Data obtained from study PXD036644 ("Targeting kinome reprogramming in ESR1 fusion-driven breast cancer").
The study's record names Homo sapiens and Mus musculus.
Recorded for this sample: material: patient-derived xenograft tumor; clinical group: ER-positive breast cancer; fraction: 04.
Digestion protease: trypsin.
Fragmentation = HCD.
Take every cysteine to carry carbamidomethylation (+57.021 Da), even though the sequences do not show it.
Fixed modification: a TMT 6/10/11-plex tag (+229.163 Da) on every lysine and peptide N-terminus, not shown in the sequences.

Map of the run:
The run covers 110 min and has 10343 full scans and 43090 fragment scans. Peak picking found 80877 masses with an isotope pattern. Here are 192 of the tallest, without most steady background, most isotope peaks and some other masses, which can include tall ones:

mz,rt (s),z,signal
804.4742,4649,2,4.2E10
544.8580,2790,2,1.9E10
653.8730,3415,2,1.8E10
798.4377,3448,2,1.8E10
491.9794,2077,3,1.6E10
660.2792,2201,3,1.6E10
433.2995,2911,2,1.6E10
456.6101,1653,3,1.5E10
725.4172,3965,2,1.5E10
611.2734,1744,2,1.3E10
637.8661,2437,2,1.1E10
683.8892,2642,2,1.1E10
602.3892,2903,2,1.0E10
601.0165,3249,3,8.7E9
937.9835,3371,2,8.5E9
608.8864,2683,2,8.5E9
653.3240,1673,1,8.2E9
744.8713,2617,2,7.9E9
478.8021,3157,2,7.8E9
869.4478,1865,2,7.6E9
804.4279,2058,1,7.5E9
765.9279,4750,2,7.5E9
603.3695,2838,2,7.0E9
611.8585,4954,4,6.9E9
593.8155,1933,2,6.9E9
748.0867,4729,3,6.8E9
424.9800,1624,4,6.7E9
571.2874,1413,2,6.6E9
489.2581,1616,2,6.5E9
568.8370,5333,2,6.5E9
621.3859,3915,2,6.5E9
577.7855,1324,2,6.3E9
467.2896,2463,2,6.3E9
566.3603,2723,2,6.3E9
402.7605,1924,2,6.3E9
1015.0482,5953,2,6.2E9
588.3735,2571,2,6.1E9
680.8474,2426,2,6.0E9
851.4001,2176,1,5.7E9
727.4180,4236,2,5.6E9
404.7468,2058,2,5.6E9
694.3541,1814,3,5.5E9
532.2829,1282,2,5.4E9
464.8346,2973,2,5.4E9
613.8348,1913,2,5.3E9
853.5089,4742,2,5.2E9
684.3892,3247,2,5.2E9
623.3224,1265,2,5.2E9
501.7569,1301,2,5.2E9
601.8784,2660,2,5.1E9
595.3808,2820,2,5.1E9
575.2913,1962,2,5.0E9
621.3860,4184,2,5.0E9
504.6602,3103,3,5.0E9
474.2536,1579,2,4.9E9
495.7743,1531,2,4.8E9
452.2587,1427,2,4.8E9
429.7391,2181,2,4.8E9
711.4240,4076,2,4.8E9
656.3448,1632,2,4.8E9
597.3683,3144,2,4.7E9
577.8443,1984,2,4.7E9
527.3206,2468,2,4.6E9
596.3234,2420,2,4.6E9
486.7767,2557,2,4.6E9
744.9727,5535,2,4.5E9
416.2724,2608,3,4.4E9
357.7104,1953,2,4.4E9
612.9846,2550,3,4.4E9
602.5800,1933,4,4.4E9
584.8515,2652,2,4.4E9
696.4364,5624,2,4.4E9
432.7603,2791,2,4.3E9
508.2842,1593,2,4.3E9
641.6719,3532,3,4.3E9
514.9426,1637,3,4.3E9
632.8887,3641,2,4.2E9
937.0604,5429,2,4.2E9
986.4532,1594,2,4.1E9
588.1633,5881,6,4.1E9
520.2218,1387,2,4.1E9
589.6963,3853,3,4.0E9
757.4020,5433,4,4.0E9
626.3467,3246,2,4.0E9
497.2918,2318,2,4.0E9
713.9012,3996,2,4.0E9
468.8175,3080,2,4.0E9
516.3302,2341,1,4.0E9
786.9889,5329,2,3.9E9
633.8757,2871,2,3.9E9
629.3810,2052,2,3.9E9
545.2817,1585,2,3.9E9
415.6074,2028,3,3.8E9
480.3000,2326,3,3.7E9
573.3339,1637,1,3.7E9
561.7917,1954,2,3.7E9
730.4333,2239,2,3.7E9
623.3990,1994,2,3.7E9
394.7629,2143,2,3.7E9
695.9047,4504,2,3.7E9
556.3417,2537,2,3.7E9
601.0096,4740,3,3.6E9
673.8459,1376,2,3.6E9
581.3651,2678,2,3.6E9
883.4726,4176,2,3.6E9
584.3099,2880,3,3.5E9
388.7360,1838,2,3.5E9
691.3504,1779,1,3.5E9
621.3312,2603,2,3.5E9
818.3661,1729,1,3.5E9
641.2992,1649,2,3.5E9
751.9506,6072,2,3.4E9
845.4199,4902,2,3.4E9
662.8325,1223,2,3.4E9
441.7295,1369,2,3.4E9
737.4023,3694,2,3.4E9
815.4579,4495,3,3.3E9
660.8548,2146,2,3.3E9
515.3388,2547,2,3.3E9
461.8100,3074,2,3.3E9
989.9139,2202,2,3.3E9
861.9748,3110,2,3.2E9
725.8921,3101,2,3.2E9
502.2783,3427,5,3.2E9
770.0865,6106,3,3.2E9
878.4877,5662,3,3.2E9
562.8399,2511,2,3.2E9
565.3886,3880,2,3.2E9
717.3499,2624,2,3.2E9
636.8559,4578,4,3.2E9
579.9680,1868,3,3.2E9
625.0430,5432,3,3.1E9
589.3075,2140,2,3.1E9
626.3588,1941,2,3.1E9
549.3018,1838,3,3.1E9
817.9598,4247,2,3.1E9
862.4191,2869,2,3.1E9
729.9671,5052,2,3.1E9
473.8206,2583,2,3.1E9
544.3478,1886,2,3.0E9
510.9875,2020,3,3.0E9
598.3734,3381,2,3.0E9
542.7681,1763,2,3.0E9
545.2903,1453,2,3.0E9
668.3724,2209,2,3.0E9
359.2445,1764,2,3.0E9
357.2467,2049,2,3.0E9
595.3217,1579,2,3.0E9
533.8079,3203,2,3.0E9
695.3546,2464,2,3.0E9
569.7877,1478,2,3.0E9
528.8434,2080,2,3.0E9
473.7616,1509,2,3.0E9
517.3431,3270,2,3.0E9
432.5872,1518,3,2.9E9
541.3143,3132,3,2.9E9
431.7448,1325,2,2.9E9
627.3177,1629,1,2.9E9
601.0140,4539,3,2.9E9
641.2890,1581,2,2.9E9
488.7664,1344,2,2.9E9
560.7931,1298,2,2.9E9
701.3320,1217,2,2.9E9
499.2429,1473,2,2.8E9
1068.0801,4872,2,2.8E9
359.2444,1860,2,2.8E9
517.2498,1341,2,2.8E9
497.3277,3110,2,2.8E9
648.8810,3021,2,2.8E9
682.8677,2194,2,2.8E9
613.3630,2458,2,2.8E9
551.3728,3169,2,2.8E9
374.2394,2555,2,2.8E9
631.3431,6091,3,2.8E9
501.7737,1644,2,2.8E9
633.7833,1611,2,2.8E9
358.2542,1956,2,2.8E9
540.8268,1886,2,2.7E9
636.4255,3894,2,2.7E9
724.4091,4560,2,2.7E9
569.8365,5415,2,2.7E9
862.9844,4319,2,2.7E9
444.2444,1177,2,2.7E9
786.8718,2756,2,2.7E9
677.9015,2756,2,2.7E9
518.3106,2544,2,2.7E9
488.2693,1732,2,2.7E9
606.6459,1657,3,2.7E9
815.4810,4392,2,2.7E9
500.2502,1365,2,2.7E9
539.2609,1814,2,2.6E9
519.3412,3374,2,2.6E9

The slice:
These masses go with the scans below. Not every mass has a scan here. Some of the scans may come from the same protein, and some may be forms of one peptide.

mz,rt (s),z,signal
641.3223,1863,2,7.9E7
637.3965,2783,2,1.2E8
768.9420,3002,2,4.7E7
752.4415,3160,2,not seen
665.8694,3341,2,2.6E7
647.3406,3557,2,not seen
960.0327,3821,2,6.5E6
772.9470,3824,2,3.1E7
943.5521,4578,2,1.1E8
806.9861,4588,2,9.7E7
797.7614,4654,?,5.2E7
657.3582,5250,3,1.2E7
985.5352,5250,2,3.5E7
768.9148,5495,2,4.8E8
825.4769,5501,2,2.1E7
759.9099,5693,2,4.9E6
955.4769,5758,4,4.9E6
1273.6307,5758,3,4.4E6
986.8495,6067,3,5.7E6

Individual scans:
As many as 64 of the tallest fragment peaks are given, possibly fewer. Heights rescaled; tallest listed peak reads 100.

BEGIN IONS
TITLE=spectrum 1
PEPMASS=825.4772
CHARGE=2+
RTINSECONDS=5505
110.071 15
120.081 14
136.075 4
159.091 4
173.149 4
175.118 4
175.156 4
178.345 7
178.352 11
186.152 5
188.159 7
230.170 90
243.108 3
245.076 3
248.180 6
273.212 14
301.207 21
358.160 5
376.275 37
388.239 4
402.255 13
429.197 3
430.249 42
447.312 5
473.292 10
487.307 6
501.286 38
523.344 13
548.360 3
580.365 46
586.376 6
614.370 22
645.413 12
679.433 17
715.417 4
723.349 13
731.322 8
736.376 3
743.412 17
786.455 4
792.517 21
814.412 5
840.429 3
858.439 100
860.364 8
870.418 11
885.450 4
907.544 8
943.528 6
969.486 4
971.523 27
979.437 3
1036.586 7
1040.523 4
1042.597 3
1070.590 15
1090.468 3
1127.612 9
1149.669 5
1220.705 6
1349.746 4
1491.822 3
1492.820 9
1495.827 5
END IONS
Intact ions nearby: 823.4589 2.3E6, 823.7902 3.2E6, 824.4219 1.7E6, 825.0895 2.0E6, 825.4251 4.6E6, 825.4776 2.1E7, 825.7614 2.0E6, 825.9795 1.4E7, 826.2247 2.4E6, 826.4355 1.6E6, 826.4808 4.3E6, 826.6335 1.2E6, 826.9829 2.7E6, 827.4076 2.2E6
Peptide call: AEALEDLVGFK
Estimated confidence: 99%
Protein: Proliferation marker protein Ki-67 (MKI67, P46013, Homo sapiens)
Fragment annotation: y1+ at 376.28, y2+ at 523.34, y3+ at 580.37, y4+ at 679.43, y5+ at 792.52, y6+ at 907.54, y7+ at 1036.59, y8+ at 1149.67, y9+ at 1220.71, y10+ at 1349.75, b1+ at 301.21, b2+ at 430.25, b3+ at 501.29, b4+ at 614.37, b5+ at 743.41, b6+ at 858.44, b7+ at 971.52, b8+ at 1070.59, b9+ at 1127.61, b6-H2O+ at 840.43, a1+ at 273.21, a2+ at 402.26, a3+ at 473.29, a4+ at 586.38, a5+ at 715.42, a7+ at 943.53, a8+ at 1042.60, int. ED at 245.08, int. LED at 358.16, int. ALED at 429.20, immonium F at 120.08, tag ion at 230.17

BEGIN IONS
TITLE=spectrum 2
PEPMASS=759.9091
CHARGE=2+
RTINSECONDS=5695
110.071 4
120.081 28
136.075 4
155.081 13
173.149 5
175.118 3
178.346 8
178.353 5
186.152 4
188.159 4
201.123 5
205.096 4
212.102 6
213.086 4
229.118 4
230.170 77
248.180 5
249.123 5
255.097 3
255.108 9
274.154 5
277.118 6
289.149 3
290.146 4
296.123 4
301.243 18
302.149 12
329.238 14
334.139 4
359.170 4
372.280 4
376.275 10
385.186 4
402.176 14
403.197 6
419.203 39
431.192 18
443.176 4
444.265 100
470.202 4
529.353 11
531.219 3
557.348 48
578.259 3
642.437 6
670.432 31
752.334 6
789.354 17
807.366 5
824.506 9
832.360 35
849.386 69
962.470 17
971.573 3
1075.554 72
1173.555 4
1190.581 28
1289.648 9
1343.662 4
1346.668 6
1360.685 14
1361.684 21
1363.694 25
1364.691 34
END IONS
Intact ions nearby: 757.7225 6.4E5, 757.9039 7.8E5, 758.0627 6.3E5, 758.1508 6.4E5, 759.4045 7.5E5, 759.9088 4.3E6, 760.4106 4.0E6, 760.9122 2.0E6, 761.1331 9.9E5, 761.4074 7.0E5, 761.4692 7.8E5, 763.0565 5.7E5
Peptide call: VDIIPGFEFD[Dehydrated]R
Estimated confidence: 85%
Protein: Aminopeptidase B (RNPEP, Q9H4A4, Homo sapiens)
Fragment annotation: y1+ at 175.12, y3+ at 419.20, y6+ at 752.33, y7+ at 849.39, y8+ at 962.47, y9+ at 1075.55, y10+ at 1190.58, b1+ at 329.24, b2+ at 444.27, b3+ at 557.35, b4+ at 670.43, b6+ at 824.51, b7+ at 971.57, y2-NH3+ at 255.11, y3-NH3+ at 402.18, y4-NH3+ at 531.22, y7-NH3+ at 832.36, y10-NH3+ at 1173.56, a1+ at 301.24, a3+ at 529.35, a4+ at 642.44, int. PG at 155.08, int. DI-CO at 201.12, int. GF at 205.10, int. DI at 229.12, int. FE-CO at 249.12, int. FE at 277.12, int. PGF at 302.15, int. GFE at 334.14, int. PGFE at 431.19, int. PGFEF at 578.26, immonium F at 120.08, tag ion at 230.17

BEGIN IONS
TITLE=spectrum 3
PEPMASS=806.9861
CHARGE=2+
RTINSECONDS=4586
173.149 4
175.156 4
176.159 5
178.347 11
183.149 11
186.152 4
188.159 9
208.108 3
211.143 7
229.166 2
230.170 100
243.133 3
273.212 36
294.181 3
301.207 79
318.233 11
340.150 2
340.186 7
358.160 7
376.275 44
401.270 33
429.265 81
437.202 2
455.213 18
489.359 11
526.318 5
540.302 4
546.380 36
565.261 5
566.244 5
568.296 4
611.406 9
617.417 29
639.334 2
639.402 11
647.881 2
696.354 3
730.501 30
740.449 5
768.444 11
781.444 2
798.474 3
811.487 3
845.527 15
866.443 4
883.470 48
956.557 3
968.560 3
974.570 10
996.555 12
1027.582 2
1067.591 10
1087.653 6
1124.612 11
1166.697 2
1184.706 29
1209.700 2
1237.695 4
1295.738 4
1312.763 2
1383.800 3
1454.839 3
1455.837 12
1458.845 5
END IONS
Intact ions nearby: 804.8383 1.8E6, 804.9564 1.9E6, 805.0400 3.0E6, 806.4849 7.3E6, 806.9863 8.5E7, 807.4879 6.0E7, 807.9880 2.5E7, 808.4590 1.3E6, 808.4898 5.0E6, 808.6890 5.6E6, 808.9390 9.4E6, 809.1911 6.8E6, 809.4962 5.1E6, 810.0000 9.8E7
Peptide call: AQPLEDLAGLK
Estimated confidence: 99%
Protein: Proliferation marker protein Ki-67 (MKI67, P46013, Homo sapiens)
Fragment annotation: y1+ at 376.28, y2+ at 489.36, y3+ at 546.38, y4+ at 617.42, y5+ at 730.50, y6+ at 845.53, y7+ at 974.57, y8+ at 1087.65, y9+ at 1184.71, y10+ at 1312.76, b1+ at 301.21, b2+ at 429.27, b3+ at 526.32, b4+ at 639.40, b5+ at 768.44, b6+ at 883.47, b7+ at 996.56, b8+ at 1067.59, b9+ at 1124.61, b10+ at 1237.70, y7-H2O+ at 956.56, y9-H2O+ at 1166.70, y10-NH3+ at 1295.74, y10-H2O++ at 647.88, b6-NH3+ at 866.44, a1+ at 273.21, a2+ at 401.27, a4+ at 611.41, a5+ at 740.45, a7+ at 968.56, a10+ at 1209.70, p-NH3++ at 798.47, int. PL-CO at 183.15, int. PL at 211.14, int. LE at 243.13, int. LED-H2O at 340.15, int. PLE at 340.19, int. LED at 358.16, int. PLED at 455.21, int. PLEDL at 568.30, int. PLEDLA at 639.33, tag ion at 230.17

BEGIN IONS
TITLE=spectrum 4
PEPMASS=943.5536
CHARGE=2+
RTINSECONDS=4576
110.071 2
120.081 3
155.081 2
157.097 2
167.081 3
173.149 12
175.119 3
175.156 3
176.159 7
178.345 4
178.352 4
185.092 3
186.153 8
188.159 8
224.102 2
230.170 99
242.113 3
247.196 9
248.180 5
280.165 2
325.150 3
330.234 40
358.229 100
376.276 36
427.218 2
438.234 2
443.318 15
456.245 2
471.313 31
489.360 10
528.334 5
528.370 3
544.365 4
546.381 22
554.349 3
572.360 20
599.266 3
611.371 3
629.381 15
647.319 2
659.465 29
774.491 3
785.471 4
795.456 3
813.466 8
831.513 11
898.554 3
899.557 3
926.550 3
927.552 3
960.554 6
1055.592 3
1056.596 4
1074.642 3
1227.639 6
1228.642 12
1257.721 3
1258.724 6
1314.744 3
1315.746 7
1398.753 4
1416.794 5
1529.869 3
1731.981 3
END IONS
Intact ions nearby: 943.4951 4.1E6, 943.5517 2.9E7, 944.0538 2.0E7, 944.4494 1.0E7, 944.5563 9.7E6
Peptide call: unassigned

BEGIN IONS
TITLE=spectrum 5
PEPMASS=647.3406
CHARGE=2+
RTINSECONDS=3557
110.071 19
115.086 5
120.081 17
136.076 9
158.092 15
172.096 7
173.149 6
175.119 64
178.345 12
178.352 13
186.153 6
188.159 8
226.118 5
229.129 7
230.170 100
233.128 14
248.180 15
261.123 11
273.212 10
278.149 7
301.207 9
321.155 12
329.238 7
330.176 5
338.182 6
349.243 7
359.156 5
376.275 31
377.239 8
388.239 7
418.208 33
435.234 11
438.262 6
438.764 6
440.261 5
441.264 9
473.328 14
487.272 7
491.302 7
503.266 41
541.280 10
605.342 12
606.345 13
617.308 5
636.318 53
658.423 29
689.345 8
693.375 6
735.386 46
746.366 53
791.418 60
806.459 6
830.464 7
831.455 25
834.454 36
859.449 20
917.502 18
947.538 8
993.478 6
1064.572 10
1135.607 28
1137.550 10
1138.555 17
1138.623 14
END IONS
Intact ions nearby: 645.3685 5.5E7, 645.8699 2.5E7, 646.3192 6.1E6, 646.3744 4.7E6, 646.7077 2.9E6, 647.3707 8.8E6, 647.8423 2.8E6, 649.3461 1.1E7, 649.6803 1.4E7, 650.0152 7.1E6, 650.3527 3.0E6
Peptide call: ASDWGLPYR
Estimated confidence: 99%
Protein: Protocadherin Fat 1 (FAT1, Q14517, Homo sapiens)
Fragment annotation: y1+ at 175.12, y2+ at 338.18, y3+ at 435.23, y5+ at 605.34, y6+ at 791.42, y8+ at 993.48, b1+ at 301.21, b2+ at 388.24, b3+ at 503.27, b4+ at 689.35, b5+ at 746.37, b6+ at 859.45, y1-NH3+ at 158.09, y2-NH3+ at 321.16, y3-NH3+ at 418.21, a1+ at 273.21, a6+ at 831.46, immonium Y at 136.08, tag ion at 230.17

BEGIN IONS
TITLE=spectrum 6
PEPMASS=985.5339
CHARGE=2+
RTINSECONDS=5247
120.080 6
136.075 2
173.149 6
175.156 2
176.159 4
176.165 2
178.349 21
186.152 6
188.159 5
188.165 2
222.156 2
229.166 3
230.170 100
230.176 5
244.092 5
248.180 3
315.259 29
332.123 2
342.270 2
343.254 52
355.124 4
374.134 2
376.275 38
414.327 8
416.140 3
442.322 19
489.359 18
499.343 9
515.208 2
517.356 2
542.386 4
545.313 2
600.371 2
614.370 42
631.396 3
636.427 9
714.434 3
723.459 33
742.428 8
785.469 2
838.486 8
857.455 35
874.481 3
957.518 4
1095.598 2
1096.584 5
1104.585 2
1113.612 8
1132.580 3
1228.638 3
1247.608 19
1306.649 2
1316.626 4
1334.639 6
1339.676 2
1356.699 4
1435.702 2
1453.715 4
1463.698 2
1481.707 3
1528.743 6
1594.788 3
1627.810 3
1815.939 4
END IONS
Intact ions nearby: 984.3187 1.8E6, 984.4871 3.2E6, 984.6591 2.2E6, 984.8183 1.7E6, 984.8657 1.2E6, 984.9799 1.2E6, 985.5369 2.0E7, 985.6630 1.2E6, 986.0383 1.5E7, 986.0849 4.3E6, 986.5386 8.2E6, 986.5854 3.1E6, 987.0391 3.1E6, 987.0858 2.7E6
Peptide call: LVGDQDQFDSFLK
Estimated confidence: 99%
Protein: Aminopeptidase B (RNPEP, Q9H4A4, Homo sapiens)
Fragment annotation: y1+ at 376.28, y2+ at 489.36, y3+ at 636.43, y4+ at 723.46, y5+ at 838.49, y7+ at 1113.61, y8+ at 1228.64, y9+ at 1356.70, y11+ at 1528.74, y12+ at 1627.81, b1+ at 343.25, b2+ at 442.32, b3+ at 499.34, b4+ at 614.37, b5+ at 742.43, b6+ at 857.46, b8+ at 1132.58, b9+ at 1247.61, b10+ at 1334.64, b11+ at 1481.71, b12+ at 1594.79, y7-H2O+ at 1095.60, y7-NH3+ at 1096.58, y9-NH3+ at 1339.68, y10-H2O+ at 1453.72, b10-H2O+ at 1316.63, b11-H2O+ at 1463.70, a1+ at 315.26, a2+ at 414.33, a5+ at 714.43, a8+ at 1104.59, a10+ at 1306.65, int. DQ at 244.09, int. GDQD at 416.14, immonium F at 120.08, tag ion at 230.17

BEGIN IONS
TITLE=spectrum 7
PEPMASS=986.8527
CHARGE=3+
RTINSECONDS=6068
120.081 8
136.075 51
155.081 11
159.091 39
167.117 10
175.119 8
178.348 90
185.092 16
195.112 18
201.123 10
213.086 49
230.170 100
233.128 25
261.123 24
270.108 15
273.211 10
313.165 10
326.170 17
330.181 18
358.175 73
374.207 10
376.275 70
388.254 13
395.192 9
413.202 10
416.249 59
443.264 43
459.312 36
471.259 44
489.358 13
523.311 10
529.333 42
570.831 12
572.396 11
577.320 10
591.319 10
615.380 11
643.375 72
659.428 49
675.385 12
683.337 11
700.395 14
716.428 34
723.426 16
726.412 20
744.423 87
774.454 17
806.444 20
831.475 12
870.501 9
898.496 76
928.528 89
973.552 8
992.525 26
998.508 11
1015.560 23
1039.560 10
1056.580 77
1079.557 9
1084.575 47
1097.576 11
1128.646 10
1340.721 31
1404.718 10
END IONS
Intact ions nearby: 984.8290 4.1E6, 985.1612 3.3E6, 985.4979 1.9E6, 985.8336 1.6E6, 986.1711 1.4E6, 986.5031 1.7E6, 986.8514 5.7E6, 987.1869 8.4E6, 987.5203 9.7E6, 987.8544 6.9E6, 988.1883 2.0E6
Peptide call: WLNTPGWPPYLPDLSPGDSLM[Oxidation]K
Estimated confidence: 99%
Protein: Aminopeptidase B (RNPEP, Q9H4A4, Homo sapiens)
Fragment annotation: y1+ at 376.28, y2+ at 523.31, y4+ at 723.43, y7+ at 992.53, y8+ at 1079.56, y11+ at 1404.72, b1+ at 416.25, b2+ at 529.33, b3+ at 643.38, b4+ at 744.42, b6+ at 898.50, b7+ at 1084.58, y2-CH4SO+ at 459.31, y3-CH4SO+ at 572.40, y4-CH4SO+ at 659.43, y5-CH4SO+ at 774.45, y6-CH4SO+ at 831.48, y7-CH4SO+ at 928.53, y8-CH4SO+ at 1015.56, y9-CH4SO+ at 1128.65, y11-CH4SO+ at 1340.72, b4-H2O+ at 726.41, a1+ at 388.25, a3+ at 615.38, a4+ at 716.43, a6+ at 870.50, a7+ at 1056.58, int. PGD at 270.11, int. LPD at 326.17, int. PPY at 358.18, int. PYL at 374.21, int. PDLS at 413.20, int. PPYL at 471.26, int. PPYLPD at 683.34, immonium Y at 136.08, immonium W at 159.09, tag ion at 230.17

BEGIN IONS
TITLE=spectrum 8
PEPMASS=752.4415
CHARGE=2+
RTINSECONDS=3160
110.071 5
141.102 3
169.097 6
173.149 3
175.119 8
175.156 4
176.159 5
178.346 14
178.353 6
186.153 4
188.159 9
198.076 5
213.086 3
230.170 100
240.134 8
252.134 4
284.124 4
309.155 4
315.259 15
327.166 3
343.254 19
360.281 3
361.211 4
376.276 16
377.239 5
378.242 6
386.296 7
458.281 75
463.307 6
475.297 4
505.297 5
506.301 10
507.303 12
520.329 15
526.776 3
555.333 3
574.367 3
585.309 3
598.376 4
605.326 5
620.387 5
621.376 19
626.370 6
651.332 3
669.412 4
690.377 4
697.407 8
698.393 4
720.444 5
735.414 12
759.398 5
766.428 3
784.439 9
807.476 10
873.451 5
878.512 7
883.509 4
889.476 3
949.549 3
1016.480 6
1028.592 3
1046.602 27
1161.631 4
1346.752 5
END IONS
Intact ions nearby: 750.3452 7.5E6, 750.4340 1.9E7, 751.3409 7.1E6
Peptide call: LDPAASVTGSK
Estimated confidence: 99%
Protein: Proliferation marker protein Ki-67 (MKI67, P46013, Homo sapiens)
Fragment annotation: y1+ at 376.28, y2+ at 463.31, y3+ at 520.33, y4+ at 621.38, y5+ at 720.44, y6+ at 807.48, y7+ at 878.51, y8+ at 949.55, y9+ at 1046.60, y10+ at 1161.63, b1+ at 343.25, b2+ at 458.28, b3+ at 555.33, b4+ at 626.37, b5+ at 697.41, b6+ at 784.44, b7+ at 883.51, y9-H2O+ at 1028.59, b6-H2O+ at 766.43, a1+ at 315.26, a4+ at 598.38, a5+ at 669.41, int. PA-CO at 141.10, int. PA at 169.10, int. DP at 213.09, int. PAA at 240.13, int. DPA at 284.12, int. PAAS at 327.17, tag ion at 230.17

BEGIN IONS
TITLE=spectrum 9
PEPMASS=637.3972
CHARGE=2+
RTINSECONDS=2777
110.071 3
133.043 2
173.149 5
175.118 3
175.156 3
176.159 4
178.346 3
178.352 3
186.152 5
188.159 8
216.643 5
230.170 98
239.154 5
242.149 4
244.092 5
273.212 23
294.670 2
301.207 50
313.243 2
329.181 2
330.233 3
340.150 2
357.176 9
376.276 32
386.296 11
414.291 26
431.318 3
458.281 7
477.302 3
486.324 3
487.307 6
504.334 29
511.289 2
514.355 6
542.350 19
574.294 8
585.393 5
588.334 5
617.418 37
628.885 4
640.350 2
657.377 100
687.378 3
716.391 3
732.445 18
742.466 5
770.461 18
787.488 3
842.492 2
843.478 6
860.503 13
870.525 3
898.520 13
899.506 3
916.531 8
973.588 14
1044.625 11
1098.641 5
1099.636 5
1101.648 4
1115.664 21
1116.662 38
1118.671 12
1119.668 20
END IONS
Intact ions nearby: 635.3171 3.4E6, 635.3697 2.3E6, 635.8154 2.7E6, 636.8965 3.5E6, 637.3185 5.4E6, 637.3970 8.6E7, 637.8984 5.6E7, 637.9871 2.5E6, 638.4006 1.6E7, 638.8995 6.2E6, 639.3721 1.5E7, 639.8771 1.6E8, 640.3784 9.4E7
Peptide call: ALQDIQK
Estimated confidence: 99%
Protein: Early endosome antigen 1 (EEA1, Q15075, Homo sapiens)
Fragment annotation: y1+ at 376.28, y2+ at 504.33, y3+ at 617.42, y4+ at 732.45, y5+ at 860.50, y6+ at 973.59, b1+ at 301.21, b2+ at 414.29, b3+ at 542.35, b4+ at 657.38, b5+ at 770.46, b6+ at 898.52, y2-H2O+ at 486.32, y2-NH3+ at 487.31, y5-H2O+ at 842.49, y5-NH3+ at 843.48, b4-NH3+ at 640.35, a1+ at 273.21, a2+ at 386.30, a3+ at 514.36, a5+ at 742.47, a6+ at 870.53, p-NH3++ at 628.89, int. LQ at 242.15, int. QD at 244.09, int. LQD at 357.18, tag ion at 230.17

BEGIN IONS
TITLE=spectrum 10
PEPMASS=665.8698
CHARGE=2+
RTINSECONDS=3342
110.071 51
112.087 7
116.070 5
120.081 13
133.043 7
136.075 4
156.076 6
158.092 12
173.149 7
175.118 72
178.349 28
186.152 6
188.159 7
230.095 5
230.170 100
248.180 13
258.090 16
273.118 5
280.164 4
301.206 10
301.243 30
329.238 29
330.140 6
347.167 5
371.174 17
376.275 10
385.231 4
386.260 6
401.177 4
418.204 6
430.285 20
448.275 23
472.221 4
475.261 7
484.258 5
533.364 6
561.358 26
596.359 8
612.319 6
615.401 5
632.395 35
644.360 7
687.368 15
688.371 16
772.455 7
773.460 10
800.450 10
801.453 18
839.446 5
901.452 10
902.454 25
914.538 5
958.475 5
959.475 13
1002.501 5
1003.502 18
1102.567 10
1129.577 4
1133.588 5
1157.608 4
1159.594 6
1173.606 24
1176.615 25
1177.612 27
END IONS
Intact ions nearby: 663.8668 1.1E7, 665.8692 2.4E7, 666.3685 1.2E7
Peptide call: VTPCLLAGDR
Estimated confidence: 99%
Protein: Aminopeptidase B (RNPEP, Q9H4A4, Homo sapiens)
Fragment annotation: y1+ at 175.12, y3+ at 347.17, y4+ at 418.20, y8+ at 901.45, y9+ at 1002.50, b1+ at 329.24, b2+ at 430.29, b4+ at 687.37, b5+ at 800.45, y1-NH3+ at 158.09, y2-NH3+ at 273.12, y3-NH3+ at 330.14, y4-NH3+ at 401.18, a1+ at 301.24, a5+ at 772.46, int. PCL at 371.17, int. TPCL at 472.22, int. PCLL at 484.26, int. PCLLAG at 612.32, immonium R-NH3 at 112.09, immonium C(cam) at 133.04, tag ion at 230.17

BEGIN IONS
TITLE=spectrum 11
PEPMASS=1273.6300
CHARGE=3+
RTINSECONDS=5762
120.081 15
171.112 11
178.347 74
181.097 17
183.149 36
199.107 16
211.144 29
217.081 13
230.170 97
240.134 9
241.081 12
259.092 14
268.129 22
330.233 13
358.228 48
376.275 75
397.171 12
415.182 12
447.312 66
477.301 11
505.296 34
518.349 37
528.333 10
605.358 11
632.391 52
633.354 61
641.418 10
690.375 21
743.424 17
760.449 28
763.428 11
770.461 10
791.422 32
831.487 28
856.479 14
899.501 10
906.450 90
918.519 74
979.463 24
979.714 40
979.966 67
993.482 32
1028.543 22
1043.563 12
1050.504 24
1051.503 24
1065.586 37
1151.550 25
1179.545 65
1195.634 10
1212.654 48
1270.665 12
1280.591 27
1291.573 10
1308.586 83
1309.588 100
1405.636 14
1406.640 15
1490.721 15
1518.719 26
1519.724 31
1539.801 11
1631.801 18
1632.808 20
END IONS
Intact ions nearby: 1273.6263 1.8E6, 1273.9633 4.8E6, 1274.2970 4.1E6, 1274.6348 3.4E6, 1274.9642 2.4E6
Peptide call: QFQGTDSGEEPLLPTSESFGGNVFFSAQNAAK
Estimated confidence: 99%
Protein: Proliferation marker protein Ki-67 (MKI67, P46013, Homo sapiens)
Fragment annotation: y1+ at 376.28, y2+ at 447.31, y3+ at 518.35, y4+ at 632.39, y5+ at 760.45, y6+ at 831.49, y7+ at 918.52, y8+ at 1065.59, y9+ at 1212.65, y13+ at 1539.80, b1+ at 358.23, b2+ at 505.30, b3+ at 633.35, b4+ at 690.38, b5+ at 791.42, b6+ at 906.45, b7+ at 993.48, b8+ at 1050.50, b9+ at 1179.55, b10+ at 1308.59, b11+ at 1405.64, b12+ at 1518.72, b13+ at 1631.80, y5-NH3+ at 743.42, y9-NH3+ at 1195.63, a1+ at 330.23, a2+ at 477.30, a3+ at 605.36, a5+ at 763.43, a9+ at 1151.55, a10+ at 1280.59, a12+ at 1490.72, int. PT-CO at 171.11, int. PT-H2O at 181.10, int. PL-CO at 183.15, int. PT at 199.11, int. PL at 211.14, int. TD at 217.08, int. EE-H2O at 241.08, int. EE at 259.09, int. PTSE at 415.18, immonium F at 120.08, tag ion at 230.17, b8+ isotope at 1051.50, b10+ isotope at 1309.59, b11+ isotope at 1406.64, b12+ isotope at 1519.72, b13+ isotope at 1632.81

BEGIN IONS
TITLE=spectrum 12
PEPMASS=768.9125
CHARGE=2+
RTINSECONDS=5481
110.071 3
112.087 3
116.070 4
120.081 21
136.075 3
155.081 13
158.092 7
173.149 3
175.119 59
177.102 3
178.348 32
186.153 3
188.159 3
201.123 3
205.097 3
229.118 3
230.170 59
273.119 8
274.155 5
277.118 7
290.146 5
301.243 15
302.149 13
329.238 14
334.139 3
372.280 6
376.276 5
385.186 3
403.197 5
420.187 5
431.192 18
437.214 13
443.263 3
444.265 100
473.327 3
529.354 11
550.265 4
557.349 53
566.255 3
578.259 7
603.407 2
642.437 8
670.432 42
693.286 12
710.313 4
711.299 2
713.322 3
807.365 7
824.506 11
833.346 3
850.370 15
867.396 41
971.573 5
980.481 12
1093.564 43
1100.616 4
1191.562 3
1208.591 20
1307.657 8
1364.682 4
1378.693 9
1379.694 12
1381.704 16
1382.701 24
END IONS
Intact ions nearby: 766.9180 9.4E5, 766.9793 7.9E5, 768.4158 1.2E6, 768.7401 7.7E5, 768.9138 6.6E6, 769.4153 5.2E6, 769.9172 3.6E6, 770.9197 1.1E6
Relative to scan 2, the neutral mass is about 18.01 Da heavier. Recurring here: scan 2's b1+, b2+, b3+, b4+, b6+, b7+ and y1+. Shifted by that mass: that scan's y3+ to 437.21, y7+ to 867.40, y8+ to 980.48, y9+ to 1093.56, y10+ to 1208.59.
Peptide call: VDIIPGFEFDR
Estimated confidence: 99%
Protein: Aminopeptidase B (RNPEP, Q9H4A4, Homo sapiens)
Fragment annotation: y1+ at 175.12, y2+ at 290.15, y3+ at 437.21, y4+ at 566.26, y5+ at 713.32, y7+ at 867.40, y8+ at 980.48, y9+ at 1093.56, y10+ at 1208.59, b1+ at 329.24, b2+ at 444.27, b3+ at 557.35, b4+ at 670.43, b6+ at 824.51, b7+ at 971.57, b8+ at 1100.62, y1-NH3+ at 158.09, y2-NH3+ at 273.12, y3-NH3+ at 420.19, y7-NH3+ at 850.37, y10-NH3+ at 1191.56, a1+ at 301.24, a3+ at 529.35, a4+ at 642.44, int. PG at 155.08, int. GF-CO at 177.10, int. DI-CO at 201.12, int. GF at 205.10, int. DI at 229.12, int. FE at 277.12, int. PGF at 302.15, int. GFE at 334.14, int. PGFE at 431.19, int. PGFEF at 578.26, int. PGFEFD at 693.29, immonium R-NH3 at 112.09, immonium F at 120.08, tag ion at 230.17

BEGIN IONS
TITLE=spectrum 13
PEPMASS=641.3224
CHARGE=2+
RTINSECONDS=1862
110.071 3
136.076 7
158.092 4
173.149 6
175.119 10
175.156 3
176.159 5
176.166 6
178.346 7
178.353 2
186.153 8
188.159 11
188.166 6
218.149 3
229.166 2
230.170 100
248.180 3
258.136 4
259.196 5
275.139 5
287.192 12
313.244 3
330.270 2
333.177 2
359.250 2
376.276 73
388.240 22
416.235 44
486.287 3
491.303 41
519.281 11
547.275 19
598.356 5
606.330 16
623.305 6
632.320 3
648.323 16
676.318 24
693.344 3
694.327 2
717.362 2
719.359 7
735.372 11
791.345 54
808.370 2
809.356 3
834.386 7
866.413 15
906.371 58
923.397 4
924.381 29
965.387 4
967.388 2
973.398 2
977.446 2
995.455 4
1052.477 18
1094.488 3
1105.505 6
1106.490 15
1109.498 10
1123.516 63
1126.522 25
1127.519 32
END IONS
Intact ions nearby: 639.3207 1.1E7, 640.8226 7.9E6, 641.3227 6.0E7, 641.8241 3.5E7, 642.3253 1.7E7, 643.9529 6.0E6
Peptide call: GEMEDDK
Estimated confidence: 99%
Protein: Golgin subfamily A member 4 (GOLGA4, Q13439, Homo sapiens)
Fragment annotation: y1+ at 376.28, y2+ at 491.30, y3+ at 606.33, y4+ at 735.37, y5+ at 866.41, y6+ at 995.46, b1+ at 287.19, b2+ at 416.24, b3+ at 547.28, b4+ at 676.32, b5+ at 791.35, b6+ at 906.37, y1-NH3+ at 359.25, y4-H2O+ at 717.36, y6-H2O+ at 977.45, a1+ at 259.20, a2+ at 388.24, a3+ at 519.28, a4+ at 648.32, p-H2O++ at 632.32, tag ion at 230.17

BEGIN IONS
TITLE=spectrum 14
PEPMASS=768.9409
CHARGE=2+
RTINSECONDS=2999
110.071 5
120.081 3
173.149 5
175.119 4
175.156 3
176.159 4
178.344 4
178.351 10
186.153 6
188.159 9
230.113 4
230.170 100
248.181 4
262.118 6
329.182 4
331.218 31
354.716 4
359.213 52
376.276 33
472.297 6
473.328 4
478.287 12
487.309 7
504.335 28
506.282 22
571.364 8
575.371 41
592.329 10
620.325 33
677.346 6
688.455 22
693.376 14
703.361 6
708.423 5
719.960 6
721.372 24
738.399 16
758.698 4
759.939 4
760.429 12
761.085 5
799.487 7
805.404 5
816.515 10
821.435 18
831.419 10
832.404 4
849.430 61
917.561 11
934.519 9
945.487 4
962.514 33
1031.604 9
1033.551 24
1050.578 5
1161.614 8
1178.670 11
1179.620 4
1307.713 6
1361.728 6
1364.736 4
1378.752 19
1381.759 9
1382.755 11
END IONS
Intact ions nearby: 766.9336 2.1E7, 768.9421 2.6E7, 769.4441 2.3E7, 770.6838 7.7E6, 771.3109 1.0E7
Peptide call: EFNTQLAQK
Estimated confidence: 99%
Protein: Golgin subfamily A member 4 (GOLGA4, Q13439, Homo sapiens)
Fragment annotation: y1+ at 376.28, y2+ at 504.34, y3+ at 575.37, y4+ at 688.46, y5+ at 816.52, y6+ at 917.56, y7+ at 1031.60, y8+ at 1178.67, b1+ at 359.21, b2+ at 506.28, b3+ at 620.33, b4+ at 721.37, b5+ at 849.43, b6+ at 962.51, b7+ at 1033.55, b8+ at 1161.61, y2-NH3+ at 487.31, y5-NH3+ at 799.49, b4-H2O+ at 703.36, b5-H2O+ at 831.42, b5-NH3+ at 832.40, b6-NH3+ at 945.49, a1+ at 331.22, a2+ at 478.29, a3+ at 592.33, a4+ at 693.38, a5+ at 821.44, a6+ at 934.52, p-H2O++ at 759.94, p-NH3++ at 760.43, int. TQ at 230.11, int. FN at 262.12, immonium F at 120.08, tag ion at 230.17

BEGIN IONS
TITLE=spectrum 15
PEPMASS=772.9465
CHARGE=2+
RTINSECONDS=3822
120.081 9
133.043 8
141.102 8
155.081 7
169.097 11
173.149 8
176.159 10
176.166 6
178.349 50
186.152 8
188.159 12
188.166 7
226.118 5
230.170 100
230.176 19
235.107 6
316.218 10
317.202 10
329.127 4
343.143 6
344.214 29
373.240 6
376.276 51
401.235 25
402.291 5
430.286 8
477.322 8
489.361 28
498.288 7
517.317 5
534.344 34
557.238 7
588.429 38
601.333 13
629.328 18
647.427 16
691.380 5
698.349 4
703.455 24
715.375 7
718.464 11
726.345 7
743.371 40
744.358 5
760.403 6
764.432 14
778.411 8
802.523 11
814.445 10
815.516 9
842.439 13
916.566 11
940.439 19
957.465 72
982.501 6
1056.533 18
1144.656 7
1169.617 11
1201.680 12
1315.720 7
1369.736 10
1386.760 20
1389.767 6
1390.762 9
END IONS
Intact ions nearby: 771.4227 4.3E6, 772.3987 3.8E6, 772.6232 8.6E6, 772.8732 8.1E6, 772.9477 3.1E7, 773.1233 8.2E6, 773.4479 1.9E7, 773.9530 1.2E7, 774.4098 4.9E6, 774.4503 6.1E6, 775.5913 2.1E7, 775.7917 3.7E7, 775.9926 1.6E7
Peptide call: NGPMNVDVLK
Estimated confidence: 99%
Protein: Golgin subfamily A member 4 (GOLGA4, Q13439, Homo sapiens)
Fragment annotation: y1+ at 376.28, y2+ at 489.36, y3+ at 588.43, y4+ at 703.46, y5+ at 802.52, y6+ at 916.57, y8+ at 1144.66, y9+ at 1201.68, b1+ at 344.21, b2+ at 401.24, b3+ at 498.29, b4+ at 629.33, b5+ at 743.37, b6+ at 842.44, b7+ at 957.47, b8+ at 1056.53, b9+ at 1169.62, b5-NH3+ at 726.35, b7-NH3+ at 940.44, a1+ at 316.22, a2+ at 373.24, a4+ at 601.33, a5+ at 715.38, a6+ at 814.45, p-NH3++ at 764.43, int. GP at 155.08, int. PMN at 343.14, int. PMNVD at 557.24, tag ion at 230.17

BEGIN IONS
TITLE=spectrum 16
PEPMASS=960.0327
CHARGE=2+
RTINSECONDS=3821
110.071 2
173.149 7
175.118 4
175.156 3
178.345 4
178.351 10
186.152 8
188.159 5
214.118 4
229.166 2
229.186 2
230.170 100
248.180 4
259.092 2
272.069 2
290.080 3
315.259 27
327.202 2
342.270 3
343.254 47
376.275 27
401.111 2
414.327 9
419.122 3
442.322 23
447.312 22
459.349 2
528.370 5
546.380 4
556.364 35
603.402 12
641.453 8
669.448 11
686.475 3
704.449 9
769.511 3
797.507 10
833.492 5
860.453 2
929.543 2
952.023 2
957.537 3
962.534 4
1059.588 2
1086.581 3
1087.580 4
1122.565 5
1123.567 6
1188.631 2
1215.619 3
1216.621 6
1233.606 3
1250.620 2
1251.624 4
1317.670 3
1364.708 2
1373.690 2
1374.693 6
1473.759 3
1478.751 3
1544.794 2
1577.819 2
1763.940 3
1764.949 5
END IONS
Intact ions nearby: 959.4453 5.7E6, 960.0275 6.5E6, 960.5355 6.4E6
Peptide call: LVNLQCEETGVAK
Estimated confidence: 99%
Protein: Protocadherin Fat 1 (FAT1, Q14517, Homo sapiens)
Fragment annotation: y1+ at 376.28, y2+ at 447.31, y3+ at 546.38, y4+ at 603.40, y5+ at 704.45, y6+ at 833.49, y7+ at 962.53, y8+ at 1122.57, y9+ at 1250.62, b1+ at 343.25, b2+ at 442.32, b3+ at 556.36, b4+ at 669.45, b5+ at 797.51, b6+ at 957.54, b7+ at 1086.58, b8+ at 1215.62, b10+ at 1373.69, y9-NH3+ at 1233.61, a1+ at 315.26, a2+ at 414.33, a3+ at 528.37, a4+ at 641.45, a5+ at 769.51, a6+ at 929.54, int. VN at 214.12, int. EE at 259.09, int. CE-H2O at 272.07, int. CE at 290.08, int. VNL at 327.20, int. CEE-H2O at 401.11, int. CEE at 419.12, tag ion at 230.17, y8+ isotope at 1123.57

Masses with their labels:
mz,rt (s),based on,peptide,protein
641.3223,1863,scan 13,GEMEDDK,GOLGA4
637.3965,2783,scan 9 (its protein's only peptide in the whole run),ALQDIQK,EEA1 (rests on one peptide)
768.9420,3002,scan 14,EFNTQLAQK,GOLGA4
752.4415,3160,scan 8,LDPAASVTGSK,MKI67
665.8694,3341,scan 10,VTPCLLAGDR,RNPEP
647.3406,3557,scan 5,ASDWGLPYR,FAT1
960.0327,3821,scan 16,LVNLQCEETGVAK,FAT1
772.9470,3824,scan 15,NGPMNVDVLK,GOLGA4
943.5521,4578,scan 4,unassigned,-
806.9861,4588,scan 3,AQPLEDLAGLK,MKI67
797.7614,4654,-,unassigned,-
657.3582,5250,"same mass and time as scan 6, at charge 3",LVGDQDQFDSFLK,RNPEP
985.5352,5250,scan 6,LVGDQDQFDSFLK,RNPEP
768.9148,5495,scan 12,VDIIPGFEFDR,RNPEP
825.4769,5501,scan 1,AEALEDLVGFK,MKI67
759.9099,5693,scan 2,VDIIPGFEFD[Dehydrated]R,RNPEP
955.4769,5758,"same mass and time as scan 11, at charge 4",QFQGTDSGEEPLLPTSESFGGNVFFSAQNAAK,MKI67
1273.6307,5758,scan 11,QFQGTDSGEEPLLPTSESFGGNVFFSAQNAAK,MKI67
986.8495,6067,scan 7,WLNTPGWPPYLPDLSPGDSLM[Oxidation]K,RNPEP

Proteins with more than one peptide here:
- Scans 1, 3, 8 and 11: 4 peptides of Proliferation marker protein Ki-67 (MKI67, P46013, Homo sapiens). These scans cover residues 787-818, 1442-1452, 1461-1471 and 2431-2441 of its 3256 residues.
- Scans 2, 6, 7, 10 and 12: 4 peptides of Aminopeptidase B (RNPEP, Q9H4A4, Homo sapiens). These scans cover residues 308-317, 427-439 and 471-503 of its 650 residues.
- Scans 5 and 16: 2 peptides of Protocadherin Fat 1 (FAT1, Q14517, Homo sapiens). These scans cover residues 540-548 and 669-681 of its 4588 residues.
- Scans 13, 14 and 15: 3 peptides of Golgin subfamily A member 4 (GOLGA4, Q13439, Homo sapiens). These scans cover residues 237-246, 1500-1506 and 2000-2008 of its 2230 residues.